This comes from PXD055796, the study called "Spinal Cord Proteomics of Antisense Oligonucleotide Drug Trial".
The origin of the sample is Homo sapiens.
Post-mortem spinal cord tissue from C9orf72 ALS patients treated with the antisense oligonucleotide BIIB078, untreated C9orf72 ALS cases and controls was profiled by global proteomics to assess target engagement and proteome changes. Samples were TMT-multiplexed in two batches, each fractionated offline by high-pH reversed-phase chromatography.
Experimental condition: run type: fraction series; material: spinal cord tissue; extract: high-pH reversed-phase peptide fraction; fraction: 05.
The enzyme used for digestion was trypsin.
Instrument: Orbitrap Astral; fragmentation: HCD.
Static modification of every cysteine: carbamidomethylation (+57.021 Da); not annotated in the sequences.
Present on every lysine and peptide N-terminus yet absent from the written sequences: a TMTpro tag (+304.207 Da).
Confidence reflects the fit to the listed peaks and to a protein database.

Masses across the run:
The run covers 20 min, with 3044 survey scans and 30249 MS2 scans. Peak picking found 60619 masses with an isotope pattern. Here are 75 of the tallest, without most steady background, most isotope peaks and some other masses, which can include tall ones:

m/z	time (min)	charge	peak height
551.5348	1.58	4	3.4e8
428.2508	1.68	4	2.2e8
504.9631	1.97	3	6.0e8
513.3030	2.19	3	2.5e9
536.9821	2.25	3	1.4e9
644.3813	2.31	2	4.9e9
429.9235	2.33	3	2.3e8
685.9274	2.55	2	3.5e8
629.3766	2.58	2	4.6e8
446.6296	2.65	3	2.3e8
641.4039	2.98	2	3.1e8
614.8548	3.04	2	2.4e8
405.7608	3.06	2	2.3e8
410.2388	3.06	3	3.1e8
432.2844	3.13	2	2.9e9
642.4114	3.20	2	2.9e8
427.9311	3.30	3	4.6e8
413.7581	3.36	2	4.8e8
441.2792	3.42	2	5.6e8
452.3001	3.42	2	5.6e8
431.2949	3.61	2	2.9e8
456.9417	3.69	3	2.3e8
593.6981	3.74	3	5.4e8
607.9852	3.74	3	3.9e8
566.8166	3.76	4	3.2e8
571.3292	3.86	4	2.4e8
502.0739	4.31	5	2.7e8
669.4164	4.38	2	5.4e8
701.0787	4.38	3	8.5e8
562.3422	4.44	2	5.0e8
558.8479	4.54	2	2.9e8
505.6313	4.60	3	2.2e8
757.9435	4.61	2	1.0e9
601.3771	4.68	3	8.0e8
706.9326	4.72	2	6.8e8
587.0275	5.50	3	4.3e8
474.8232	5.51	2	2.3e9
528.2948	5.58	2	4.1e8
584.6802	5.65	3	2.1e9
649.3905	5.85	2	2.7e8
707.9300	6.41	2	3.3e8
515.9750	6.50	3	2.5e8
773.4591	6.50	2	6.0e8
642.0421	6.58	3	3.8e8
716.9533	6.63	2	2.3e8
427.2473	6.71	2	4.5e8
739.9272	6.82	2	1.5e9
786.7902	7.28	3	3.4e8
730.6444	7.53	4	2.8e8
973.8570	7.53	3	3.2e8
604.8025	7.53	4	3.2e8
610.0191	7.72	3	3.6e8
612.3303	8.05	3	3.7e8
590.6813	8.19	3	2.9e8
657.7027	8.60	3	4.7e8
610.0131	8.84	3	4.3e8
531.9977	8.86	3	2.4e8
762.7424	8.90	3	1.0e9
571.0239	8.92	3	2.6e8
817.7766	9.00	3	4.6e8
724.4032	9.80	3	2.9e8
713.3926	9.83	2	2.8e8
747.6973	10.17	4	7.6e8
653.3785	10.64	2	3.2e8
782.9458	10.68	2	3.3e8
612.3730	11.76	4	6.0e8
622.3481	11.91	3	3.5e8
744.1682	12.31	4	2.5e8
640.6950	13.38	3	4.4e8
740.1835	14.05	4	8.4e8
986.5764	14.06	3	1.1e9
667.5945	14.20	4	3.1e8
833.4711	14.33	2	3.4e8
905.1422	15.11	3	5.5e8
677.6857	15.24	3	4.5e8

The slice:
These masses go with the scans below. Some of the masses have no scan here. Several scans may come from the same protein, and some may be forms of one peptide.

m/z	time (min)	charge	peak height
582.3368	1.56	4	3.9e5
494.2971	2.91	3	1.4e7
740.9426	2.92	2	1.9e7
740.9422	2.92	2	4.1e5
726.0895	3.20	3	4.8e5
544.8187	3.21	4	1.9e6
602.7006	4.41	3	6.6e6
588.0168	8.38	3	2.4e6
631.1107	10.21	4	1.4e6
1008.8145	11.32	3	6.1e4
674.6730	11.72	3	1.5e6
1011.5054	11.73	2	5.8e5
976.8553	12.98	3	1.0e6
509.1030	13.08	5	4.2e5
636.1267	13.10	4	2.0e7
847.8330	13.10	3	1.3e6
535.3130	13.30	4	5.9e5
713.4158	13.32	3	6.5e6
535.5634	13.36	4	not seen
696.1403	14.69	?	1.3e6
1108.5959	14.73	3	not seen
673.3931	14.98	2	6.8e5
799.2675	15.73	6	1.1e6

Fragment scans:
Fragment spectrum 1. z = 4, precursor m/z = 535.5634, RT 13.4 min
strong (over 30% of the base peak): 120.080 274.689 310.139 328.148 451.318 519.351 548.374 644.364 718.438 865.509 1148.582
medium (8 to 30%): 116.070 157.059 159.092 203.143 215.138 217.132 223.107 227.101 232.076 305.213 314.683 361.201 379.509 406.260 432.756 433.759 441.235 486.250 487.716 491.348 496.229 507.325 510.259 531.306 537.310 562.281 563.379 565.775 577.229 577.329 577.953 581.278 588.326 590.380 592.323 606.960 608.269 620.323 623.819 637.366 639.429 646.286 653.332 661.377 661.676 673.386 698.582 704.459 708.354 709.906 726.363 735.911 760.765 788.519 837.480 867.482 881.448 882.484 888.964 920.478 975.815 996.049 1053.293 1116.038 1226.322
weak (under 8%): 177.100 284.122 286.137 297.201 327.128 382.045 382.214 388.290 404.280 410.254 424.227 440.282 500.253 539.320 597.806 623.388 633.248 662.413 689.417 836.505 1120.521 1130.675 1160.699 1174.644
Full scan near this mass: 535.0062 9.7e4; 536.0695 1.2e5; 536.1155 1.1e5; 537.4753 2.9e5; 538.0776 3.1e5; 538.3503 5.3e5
Proposed peptides:
* TLAQFPETLLGDPK picked at isotope +1: high, 99%
Source protein: Potassium voltage-gated channel subfamily A member 2 (KCNA2, P16389)
Identified fragments:
120.080 imm. F
274.689 y2++
286.137 internal LGD
305.213 cleaved tag
310.139 internal PET-H2O
328.148 internal PET
406.260 b1
441.235 internal PETL
451.318 y1
491.348 a2
519.351 b2
548.374 y2
590.380 b3
637.366 y9++
718.438 b4
865.509 b5
1174.644 b8-H2O

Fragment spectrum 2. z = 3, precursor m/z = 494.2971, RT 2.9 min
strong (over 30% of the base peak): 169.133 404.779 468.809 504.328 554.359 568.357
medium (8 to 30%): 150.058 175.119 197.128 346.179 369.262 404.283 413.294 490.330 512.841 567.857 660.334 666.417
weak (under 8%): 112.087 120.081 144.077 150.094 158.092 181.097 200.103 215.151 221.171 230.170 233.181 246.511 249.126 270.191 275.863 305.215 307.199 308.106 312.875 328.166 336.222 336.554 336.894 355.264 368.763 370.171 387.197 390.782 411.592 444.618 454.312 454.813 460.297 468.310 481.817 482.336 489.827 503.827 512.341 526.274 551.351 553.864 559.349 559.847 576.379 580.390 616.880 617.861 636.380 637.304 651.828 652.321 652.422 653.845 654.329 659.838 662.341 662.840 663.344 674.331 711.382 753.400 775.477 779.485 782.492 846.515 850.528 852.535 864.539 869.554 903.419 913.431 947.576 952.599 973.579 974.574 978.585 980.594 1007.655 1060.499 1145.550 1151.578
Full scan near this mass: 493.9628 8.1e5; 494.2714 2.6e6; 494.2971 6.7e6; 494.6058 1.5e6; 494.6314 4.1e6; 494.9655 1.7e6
Proposed peptides:
* KAQAQPVM: high, 99%
Source protein: ATP synthase peripheral stalk subunit b, mitochondrial (ATP5PB, P24539)
Identified fragments:
150.058 y1
169.133 internal PV-CO
197.128 internal PV
200.103 internal AQ
249.126 y2
305.215 cleaved tag
328.166 y3-H2O
346.179 y3
369.262 b1++
404.779 b2++
460.297 b3-NH3++
468.809 b3++
504.328 b4++
559.349 b5-H2O++
559.847 b5-NH3++
568.357 b5++
616.880 b6++
666.417 b7++
1007.655 b4

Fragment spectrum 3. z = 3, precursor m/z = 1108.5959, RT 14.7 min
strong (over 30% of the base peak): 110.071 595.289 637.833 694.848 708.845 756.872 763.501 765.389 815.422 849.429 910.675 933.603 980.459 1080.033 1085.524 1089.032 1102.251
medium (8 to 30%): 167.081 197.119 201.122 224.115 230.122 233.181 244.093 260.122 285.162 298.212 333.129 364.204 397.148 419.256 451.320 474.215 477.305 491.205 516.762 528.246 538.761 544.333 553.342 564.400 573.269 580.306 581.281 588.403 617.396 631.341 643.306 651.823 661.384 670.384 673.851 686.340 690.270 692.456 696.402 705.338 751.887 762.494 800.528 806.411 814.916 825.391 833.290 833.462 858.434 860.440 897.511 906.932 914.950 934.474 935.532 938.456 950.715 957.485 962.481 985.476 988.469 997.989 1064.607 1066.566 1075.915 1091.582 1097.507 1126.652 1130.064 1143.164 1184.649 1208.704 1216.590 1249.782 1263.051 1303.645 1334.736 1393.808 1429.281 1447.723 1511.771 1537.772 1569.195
Proposed peptides:
* QFDQDHNINLVSMEVTVNAVAGALK picked at isotope +2: high, 98%
Source protein: Rho GTPase-activating protein 5 (ARHGAP5, Q13017)
Identified fragments:
110.071 imm. H
451.320 y1
564.400 y2
595.289 b7++
643.306 b8-NH3++
651.823 b8++
692.456 y4
708.845 b9++
756.872 b10-NH3++
763.501 y5
765.389 b10++
806.411 b4-NH3
814.916 b11++
815.422 b11++ iso1
849.429 b12-H2O++
858.434 b12++
914.950 b13-H2O++
933.603 y7
938.456 b5
988.469 b14++
1080.033 b16-NH3++
1102.251 prec-NH3+++
1511.771 b10-H2O

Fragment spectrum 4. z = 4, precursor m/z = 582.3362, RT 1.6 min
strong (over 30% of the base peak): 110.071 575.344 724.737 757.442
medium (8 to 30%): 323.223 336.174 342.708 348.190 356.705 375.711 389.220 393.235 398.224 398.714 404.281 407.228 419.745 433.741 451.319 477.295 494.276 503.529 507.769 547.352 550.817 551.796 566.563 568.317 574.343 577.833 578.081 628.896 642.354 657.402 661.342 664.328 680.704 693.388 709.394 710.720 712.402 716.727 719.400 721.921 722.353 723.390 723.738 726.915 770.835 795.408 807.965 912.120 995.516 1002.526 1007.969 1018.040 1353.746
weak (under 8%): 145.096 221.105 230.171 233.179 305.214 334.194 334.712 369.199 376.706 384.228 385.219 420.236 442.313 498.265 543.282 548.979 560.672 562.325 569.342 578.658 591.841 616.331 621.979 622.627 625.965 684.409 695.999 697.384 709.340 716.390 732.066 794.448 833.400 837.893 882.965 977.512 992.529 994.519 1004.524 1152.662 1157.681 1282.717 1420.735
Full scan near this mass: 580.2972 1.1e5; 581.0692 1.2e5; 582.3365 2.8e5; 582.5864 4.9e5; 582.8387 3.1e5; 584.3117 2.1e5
Proposed peptides:
* VGNHTAEGTGTNKK: high, 99%
Source protein: Double-stranded RNA-binding protein Staufen homolog 1 (STAU1, O95793)
Identified fragments:
110.071 imm. H
305.214 cleaved tag
348.190 b4-NH3++
356.705 b4++
398.224 b5-H2O++
398.714 b5-NH3++
404.281 b1
407.228 b5++
433.741 b6-H2O++
442.313 y2++
451.319 y1
498.265 b7-H2O++
547.352 a3
575.344 b3
577.833 prec-H2O++++
578.081 prec-NH3++++
628.896 y6++
657.402 y7++
684.409 a4
712.402 b4
721.921 y8++
722.353 b12++
757.442 y9++
807.965 y10++
995.516 b7-H2O

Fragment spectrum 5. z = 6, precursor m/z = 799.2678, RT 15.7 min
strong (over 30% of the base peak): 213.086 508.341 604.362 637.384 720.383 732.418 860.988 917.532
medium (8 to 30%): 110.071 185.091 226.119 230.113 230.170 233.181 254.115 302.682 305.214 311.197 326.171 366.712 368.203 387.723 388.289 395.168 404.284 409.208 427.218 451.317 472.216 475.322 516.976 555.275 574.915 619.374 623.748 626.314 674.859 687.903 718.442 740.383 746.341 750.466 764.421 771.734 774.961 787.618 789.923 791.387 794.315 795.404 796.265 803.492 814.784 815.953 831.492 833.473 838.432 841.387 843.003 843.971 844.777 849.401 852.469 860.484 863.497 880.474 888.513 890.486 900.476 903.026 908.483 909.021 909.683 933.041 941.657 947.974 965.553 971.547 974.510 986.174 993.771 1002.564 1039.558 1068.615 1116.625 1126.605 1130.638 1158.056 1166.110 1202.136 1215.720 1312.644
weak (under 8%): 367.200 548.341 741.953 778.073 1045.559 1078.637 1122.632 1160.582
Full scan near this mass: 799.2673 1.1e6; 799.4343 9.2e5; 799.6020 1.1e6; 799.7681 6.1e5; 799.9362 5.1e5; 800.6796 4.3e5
Proposed peptides:
* VAEQVGIDKGDIPDLTQAPSSLMETLEQHLNTLEGK picked at isotope +1: high, 99%
Source protein: Clathrin coat assembly protein AP180 (SNAP91, O60641)
Identified fragments:
110.071 imm. H
185.091 internal PS
213.086 internal PD
230.113 internal TQ
305.214 cleaved tag
326.171 internal DIP
395.168 internal EQH
404.284 b1
427.218 internal PDLT
451.317 y1
475.322 b2
508.341 y2
555.275 internal PDLTQ
604.362 b3
619.374 y3-H2O
626.314 internal PDLTQA
637.384 y3
718.442 internal GIDK
720.383 internal DKGD
732.418 b4
750.466 y4
774.961 b9++
796.265 prec-NH3^6
803.492 b10++
831.492 b5
843.971 y12++
852.469 b11-NH3++
860.988 b11++
888.513 b6
908.483 y13++
909.021 b12-NH3++
917.532 b12++
965.553 y6
986.174 y24+++
1078.637 y7
1116.625 b8
1130.638 b16++
1166.110 y18++
1215.720 y8

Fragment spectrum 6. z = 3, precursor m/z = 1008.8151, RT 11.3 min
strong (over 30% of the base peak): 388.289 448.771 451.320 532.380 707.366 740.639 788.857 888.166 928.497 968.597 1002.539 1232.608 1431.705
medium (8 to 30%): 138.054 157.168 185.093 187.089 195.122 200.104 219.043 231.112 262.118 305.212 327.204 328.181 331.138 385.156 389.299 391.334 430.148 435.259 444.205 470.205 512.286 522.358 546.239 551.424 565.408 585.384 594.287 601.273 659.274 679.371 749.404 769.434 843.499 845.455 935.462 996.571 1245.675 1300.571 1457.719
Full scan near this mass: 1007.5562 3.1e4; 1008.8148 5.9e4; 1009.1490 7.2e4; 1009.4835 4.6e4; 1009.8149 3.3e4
Proposed peptides:
* ECLPMPSMNSAAQFCNICSAK: medium, 80%
* something unlisted: very low, 20%
Source protein: Vacuolar protein sorting-associated protein 41 homolog (VPS41, P49754), if the peptide is right
Identified fragments:
305.212 cleaved tag
451.320 y1
522.358 y2
594.287 b2
679.371 a3
707.366 b3
935.462 b5
1431.705 y9

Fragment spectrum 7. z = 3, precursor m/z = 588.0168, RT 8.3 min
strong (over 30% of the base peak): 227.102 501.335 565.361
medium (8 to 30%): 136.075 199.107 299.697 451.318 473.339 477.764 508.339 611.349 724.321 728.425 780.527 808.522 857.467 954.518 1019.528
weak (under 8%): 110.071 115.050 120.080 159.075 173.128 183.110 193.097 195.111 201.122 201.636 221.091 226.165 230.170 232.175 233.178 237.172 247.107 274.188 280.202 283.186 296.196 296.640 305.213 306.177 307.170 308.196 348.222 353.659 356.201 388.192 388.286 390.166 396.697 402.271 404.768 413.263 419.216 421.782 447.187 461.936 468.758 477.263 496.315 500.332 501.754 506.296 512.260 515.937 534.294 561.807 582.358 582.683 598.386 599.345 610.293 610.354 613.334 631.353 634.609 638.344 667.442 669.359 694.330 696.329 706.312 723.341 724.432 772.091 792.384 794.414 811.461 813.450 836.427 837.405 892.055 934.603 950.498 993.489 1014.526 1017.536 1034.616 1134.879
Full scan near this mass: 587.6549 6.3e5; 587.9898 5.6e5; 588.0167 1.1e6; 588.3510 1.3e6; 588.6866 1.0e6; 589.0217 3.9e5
Proposed peptides:
* PVPPLPEYGGK: high, 99%
Source protein: ATP synthase peripheral stalk subunit b, mitochondrial (ATP5PB, P24539)
Identified fragments:
115.050 internal GG
136.075 imm. Y
193.097 internal YG-CO
195.111 internal PP
199.107 internal PE-CO
221.091 internal YG
226.165 y1++
227.102 internal PE
283.186 y3++
305.213 cleaved tag
308.196 internal PPL
356.201 y4-NH3++
390.166 internal PEY
447.187 internal PEYG
451.318 y1
468.758 y6-H2O++
473.339 a2
477.764 y6++
501.335 b2
508.339 y2
534.294 internal PPLPE
565.361 y3
598.386 b3
631.353 y9++
728.425 y4
780.527 a5
808.522 b5
857.467 y5
954.518 y6
1034.616 b7

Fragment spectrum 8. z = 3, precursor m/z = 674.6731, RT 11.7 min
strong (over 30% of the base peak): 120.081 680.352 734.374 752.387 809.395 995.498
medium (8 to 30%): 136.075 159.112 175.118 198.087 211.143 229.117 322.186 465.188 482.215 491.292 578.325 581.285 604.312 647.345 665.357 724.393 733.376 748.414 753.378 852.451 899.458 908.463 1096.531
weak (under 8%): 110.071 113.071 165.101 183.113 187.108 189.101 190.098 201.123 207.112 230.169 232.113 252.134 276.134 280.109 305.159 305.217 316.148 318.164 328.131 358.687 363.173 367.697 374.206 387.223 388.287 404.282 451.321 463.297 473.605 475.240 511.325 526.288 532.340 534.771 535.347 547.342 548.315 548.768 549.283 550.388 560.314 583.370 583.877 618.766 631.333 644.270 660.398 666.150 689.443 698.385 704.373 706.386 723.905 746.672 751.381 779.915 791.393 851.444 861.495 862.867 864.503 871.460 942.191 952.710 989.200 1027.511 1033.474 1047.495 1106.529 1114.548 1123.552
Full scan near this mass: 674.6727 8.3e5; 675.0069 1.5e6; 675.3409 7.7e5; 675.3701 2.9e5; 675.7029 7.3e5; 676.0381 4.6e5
Proposed peptides:
* WSSSFQSVEVVCFR: high, 99%
Source protein: Ubiquitin-like modifier-activating enzyme ATG7 (ATG7, O95352)
Identified fragments:
120.081 imm. F
159.112 internal SV-CO
175.118 y1
187.108 internal SV
201.123 internal VE-CO
229.117 internal VE
276.134 internal FQ
305.159 y2-NH3
316.148 internal SVE
322.186 y2
463.297 a1
465.188 y3-NH3
482.215 y3
491.292 b1
560.314 b2-H2O
578.325 b2
581.285 y4
647.345 b3-H2O
665.357 b3
680.352 y5
724.393 a4
734.374 b4-H2O
752.387 b4
809.395 y6
871.460 a5
899.458 b5
908.463 y7
995.498 y8
1027.511 b6
1096.531 b7-H2O
1106.529 y9-NH3
1114.548 b7
1123.552 y9

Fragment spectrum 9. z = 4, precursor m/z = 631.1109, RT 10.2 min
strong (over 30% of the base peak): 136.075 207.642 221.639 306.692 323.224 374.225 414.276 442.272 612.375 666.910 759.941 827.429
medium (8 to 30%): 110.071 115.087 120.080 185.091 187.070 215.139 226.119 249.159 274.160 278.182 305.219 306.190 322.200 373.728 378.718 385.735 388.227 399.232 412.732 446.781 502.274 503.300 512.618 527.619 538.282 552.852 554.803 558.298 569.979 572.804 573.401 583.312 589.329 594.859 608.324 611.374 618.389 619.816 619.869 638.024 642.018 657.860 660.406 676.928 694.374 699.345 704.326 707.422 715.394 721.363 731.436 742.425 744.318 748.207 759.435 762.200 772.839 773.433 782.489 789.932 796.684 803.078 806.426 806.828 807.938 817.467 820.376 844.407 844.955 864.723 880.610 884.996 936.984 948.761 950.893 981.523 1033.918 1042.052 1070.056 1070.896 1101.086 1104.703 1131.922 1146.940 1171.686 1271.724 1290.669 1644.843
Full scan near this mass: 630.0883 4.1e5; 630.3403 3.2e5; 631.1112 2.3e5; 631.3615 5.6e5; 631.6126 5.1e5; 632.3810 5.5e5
Proposed peptides: none found

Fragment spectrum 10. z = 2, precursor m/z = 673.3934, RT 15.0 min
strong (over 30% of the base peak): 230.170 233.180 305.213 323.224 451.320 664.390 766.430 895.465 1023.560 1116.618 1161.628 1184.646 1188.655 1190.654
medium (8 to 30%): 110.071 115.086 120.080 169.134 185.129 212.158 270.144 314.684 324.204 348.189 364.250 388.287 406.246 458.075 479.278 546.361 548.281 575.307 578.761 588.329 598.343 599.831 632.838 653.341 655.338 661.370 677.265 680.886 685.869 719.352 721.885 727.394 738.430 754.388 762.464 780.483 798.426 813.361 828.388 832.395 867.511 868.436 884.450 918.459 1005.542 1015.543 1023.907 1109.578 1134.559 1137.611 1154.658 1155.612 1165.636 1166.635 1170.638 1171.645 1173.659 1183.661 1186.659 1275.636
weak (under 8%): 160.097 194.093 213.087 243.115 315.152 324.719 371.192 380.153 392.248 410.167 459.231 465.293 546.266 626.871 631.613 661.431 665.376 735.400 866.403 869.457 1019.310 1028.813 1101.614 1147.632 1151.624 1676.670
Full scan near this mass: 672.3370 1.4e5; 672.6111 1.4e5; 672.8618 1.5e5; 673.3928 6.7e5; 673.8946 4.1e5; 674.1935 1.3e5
Proposed peptides: no confident match

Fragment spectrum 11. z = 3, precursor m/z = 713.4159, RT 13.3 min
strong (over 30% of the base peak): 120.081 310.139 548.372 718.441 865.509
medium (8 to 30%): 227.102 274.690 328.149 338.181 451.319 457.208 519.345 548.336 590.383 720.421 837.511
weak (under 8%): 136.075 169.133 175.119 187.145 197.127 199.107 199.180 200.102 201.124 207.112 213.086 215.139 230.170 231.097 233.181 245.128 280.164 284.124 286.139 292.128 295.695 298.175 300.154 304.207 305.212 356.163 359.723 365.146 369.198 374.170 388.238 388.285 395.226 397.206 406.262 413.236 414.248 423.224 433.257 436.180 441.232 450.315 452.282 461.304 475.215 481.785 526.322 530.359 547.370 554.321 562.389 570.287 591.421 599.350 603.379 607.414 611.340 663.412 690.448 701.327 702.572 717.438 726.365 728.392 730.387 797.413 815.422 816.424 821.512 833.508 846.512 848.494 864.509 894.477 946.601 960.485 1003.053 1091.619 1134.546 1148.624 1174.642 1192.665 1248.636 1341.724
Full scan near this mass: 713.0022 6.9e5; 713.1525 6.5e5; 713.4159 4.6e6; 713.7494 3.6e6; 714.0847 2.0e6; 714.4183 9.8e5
Proposed peptides:
* TLAQFPETLLGDPK: high, 99%
Source protein: Potassium voltage-gated channel subfamily A member 2 (KCNA2, P16389)
Identified fragments:
120.081 imm. F
187.145 internal TL-CO
197.127 internal TL-H2O
199.107 internal PE-CO
200.102 internal AQ
213.086 internal DP
215.139 internal TL
227.102 internal PE
231.097 internal ET
245.128 internal FP
274.690 y2++
286.139 internal LGD
305.212 cleaved tag
310.139 internal PET-H2O
328.149 internal PET
356.163 internal FPE-H2O
374.170 internal FPE
406.262 b1
441.232 internal PETL
451.319 y1
475.215 internal FPET
519.345 b2
530.359 y2-H2O
548.372 y2
554.321 internal PETLL
562.389 a3
590.383 b3
611.340 internal PETLLG
690.448 a4
718.441 b4
720.421 y4
833.508 y5
837.511 a5
865.509 b5
1174.642 b8-H2O
1192.665 b8

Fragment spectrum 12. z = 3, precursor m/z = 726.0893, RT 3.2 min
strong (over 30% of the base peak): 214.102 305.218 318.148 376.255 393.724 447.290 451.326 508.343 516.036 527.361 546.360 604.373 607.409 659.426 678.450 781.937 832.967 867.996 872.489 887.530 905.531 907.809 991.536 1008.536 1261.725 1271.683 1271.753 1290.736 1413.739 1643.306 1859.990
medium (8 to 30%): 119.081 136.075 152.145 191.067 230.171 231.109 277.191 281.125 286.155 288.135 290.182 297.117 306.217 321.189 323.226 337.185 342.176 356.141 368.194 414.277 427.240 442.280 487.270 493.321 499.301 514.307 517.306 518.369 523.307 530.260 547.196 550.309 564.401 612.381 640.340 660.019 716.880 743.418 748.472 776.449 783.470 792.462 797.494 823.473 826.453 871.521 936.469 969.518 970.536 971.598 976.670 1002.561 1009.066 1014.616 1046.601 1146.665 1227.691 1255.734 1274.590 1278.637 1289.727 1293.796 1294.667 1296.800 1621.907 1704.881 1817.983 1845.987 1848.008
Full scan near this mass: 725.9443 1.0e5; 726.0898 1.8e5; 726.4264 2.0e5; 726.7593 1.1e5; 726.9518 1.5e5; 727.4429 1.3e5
Proposed peptides:
* HLGYKPEEYK: fairly high, 90%
Source protein: Unconventional myosin-Ic (MYO1C, O00159)
Identified fragments:
136.075 imm. Y
414.277 a1
442.280 b1
451.326 y1
527.361 a2
604.373 b5++
612.381 b3
743.418 y3
781.937 b8++
867.996 y9++
969.518 y5
1621.907 y8

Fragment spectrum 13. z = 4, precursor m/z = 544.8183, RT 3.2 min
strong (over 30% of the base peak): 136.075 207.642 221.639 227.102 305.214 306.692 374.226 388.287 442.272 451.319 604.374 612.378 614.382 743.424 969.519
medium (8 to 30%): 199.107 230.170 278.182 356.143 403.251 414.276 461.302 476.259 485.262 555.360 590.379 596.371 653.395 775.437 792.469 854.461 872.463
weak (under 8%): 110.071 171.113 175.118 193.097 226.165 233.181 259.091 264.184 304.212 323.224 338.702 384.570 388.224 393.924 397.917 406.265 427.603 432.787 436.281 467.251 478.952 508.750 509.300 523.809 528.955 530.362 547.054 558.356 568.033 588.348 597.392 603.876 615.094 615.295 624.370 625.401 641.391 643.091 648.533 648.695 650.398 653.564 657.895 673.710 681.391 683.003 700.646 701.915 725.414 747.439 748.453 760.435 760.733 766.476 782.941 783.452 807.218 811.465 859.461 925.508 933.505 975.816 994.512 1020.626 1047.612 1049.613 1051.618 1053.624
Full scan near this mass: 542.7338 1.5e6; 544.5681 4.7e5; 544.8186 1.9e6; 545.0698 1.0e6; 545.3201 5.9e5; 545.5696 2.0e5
Same neutral mass as scan 12, at another charge and at about the same time. Shared peaks include that scan's b1, b3, b5++, y1, y3 and y5.
Proposed peptides:
* HLGYKPEEYK: high, 99%
Source protein: Unconventional myosin-Ic (MYO1C, O00159)
Identified fragments:
110.071 imm. H
136.075 imm. Y
171.113 internal LG
199.107 internal PE-CO
221.639 b1++
226.165 y1++
227.102 internal PE
259.091 internal EE
278.182 b2++
305.214 cleaved tag
306.692 b3++
356.143 internal PEE
388.224 b4++
403.251 b5+++
414.276 a1
442.272 b1
451.319 y1
476.259 y5-H2O++
485.262 y5++
530.362 internal KP
555.360 b2
596.371 y2-H2O
604.374 b5++
612.378 b3
614.382 y2
653.395 internal GYK
725.414 y3-H2O
743.424 y3
766.476 internal LGYK
775.437 b4
782.941 y7++
854.461 y4-H2O
872.463 y4
969.519 y5

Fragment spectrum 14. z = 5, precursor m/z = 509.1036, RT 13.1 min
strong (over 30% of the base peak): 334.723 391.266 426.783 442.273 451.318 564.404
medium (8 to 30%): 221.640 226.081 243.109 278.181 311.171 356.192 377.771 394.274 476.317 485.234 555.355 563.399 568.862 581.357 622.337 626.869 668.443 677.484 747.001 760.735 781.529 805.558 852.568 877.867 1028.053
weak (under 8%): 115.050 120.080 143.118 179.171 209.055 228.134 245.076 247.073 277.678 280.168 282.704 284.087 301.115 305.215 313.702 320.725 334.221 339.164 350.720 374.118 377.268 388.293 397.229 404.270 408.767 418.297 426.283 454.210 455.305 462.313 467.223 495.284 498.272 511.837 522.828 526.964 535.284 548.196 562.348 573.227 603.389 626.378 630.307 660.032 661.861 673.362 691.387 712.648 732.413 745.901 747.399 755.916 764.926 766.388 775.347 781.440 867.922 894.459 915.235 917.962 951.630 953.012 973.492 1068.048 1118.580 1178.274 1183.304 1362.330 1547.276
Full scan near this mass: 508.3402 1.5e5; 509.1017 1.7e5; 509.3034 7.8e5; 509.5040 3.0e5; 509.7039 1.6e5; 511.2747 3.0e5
Proposed peptides:
* HILLAVANDEELNQLLK: high, 99%
Source protein: Core histone macro-H2A.2 (MACROH2A2, Q9P0M6) (or a close relative)
Identified fragments:
221.640 b1++
228.134 internal LN
243.109 internal NQ
245.076 internal DE
278.181 b2++
282.704 y2++
301.115 internal AND
305.215 cleaved tag
334.723 b3++
356.192 internal LNQ
374.118 internal DEE
391.266 b4++
426.783 b5++
442.273 b1
451.318 y1
476.317 b6++
485.234 internal ELNQ
511.837 b7++
555.355 b2
564.404 y2
568.862 b8++
581.357 y7++
626.378 b9++
668.443 b3
677.484 y3
781.529 b4
805.558 y4
852.568 b5
951.630 b6

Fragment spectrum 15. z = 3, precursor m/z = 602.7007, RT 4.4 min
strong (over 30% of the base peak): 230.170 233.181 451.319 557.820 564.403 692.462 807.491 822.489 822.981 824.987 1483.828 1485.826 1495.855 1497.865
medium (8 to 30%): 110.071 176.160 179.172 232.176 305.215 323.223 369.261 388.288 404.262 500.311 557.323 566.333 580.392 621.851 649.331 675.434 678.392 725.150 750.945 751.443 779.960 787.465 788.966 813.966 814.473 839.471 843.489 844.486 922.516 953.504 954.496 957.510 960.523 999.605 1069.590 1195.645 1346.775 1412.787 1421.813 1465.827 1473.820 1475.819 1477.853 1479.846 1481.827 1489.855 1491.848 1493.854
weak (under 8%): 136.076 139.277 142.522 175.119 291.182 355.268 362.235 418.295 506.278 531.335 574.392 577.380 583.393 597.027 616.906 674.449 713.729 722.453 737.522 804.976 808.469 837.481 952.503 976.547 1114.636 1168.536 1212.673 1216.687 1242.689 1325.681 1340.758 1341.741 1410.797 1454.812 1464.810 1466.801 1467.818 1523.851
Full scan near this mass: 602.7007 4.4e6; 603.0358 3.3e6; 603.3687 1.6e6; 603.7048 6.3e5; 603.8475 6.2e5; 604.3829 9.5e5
Proposed peptides:
* KFDDQLK: high, 99%
Source protein: Rho GTPase-activating protein 5 (ARHGAP5, Q13017)
Identified fragments:
305.215 cleaved tag
369.261 b1++
451.319 y1
500.311 b3++
557.820 b4++
564.403 y2
597.027 prec-NH3+++
621.851 b5++
674.449 y3-H2O
675.434 y3-NH3
678.392 b6++
692.462 y3
737.522 b1
807.491 y4
922.516 y5
999.605 b3
1069.590 y6
1114.636 b4
1242.689 b5

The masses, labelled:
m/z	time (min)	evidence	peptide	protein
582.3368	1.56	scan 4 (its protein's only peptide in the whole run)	VGNHTAEGTGTNKK	STAU1 (rests on one peptide)
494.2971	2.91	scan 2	KAQAQPVM	ATP5PB
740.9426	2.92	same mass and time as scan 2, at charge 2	KAQAQPVM	ATP5PB
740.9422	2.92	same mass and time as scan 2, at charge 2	KAQAQPVM	ATP5PB
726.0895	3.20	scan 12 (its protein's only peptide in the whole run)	HLGYKPEEYK	MYO1C (rests on one peptide)
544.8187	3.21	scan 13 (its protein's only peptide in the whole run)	HLGYKPEEYK	MYO1C (rests on one peptide)
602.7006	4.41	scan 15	KFDDQLK	ARHGAP5
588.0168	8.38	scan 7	PVPPLPEYGGK	ATP5PB
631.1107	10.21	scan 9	unknown	-
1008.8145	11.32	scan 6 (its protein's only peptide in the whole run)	ECLPMPSMNSAAQFCNICSAK (uncertain)	VPS41, if the peptide is right (rests on one peptide)
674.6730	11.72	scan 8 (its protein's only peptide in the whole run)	WSSSFQSVEVVCFR	ATG7 (rests on one peptide)
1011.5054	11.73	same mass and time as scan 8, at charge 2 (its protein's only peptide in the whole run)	WSSSFQSVEVVCFR	ATG7 (rests on one peptide)
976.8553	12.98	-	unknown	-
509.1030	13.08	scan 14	HILLAVANDEELNQLLK	MACROH2A2 (or a close relative)
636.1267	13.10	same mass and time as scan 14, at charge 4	HILLAVANDEELNQLLK	MACROH2A2 (or a close relative)
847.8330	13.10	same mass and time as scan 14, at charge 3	HILLAVANDEELNQLLK	MACROH2A2 (or a close relative)
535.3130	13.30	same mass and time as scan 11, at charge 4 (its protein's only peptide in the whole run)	TLAQFPETLLGDPK	KCNA2 (rests on one peptide)
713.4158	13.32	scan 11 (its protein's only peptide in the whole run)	TLAQFPETLLGDPK	KCNA2 (rests on one peptide)
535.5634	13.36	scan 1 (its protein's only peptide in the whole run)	TLAQFPETLLGDPK picked at isotope +1	KCNA2 (rests on one peptide)
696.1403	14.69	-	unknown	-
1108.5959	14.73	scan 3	QFDQDHNINLVSMEVTVNAVAGALK picked at isotope +2	ARHGAP5
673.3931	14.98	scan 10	unknown	-
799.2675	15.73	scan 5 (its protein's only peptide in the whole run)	VAEQVGIDKGDIPDLTQAPSSLMETLEQHLNTLEGK picked at isotope +1	SNAP91 (rests on one peptide)

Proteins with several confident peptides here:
- Scans 2 and 7: 2 peptides of ATP synthase peripheral stalk subunit b, mitochondrial (ATP5PB, P24539). These scans cover residues 43-53 and 249-256 of its 256 residues.
- Scans 3 and 15: 2 peptides of Rho GTPase-activating protein 5 (ARHGAP5, Q13017). These scans cover residues 172-178 and 1311-1335 of its 1502 residues.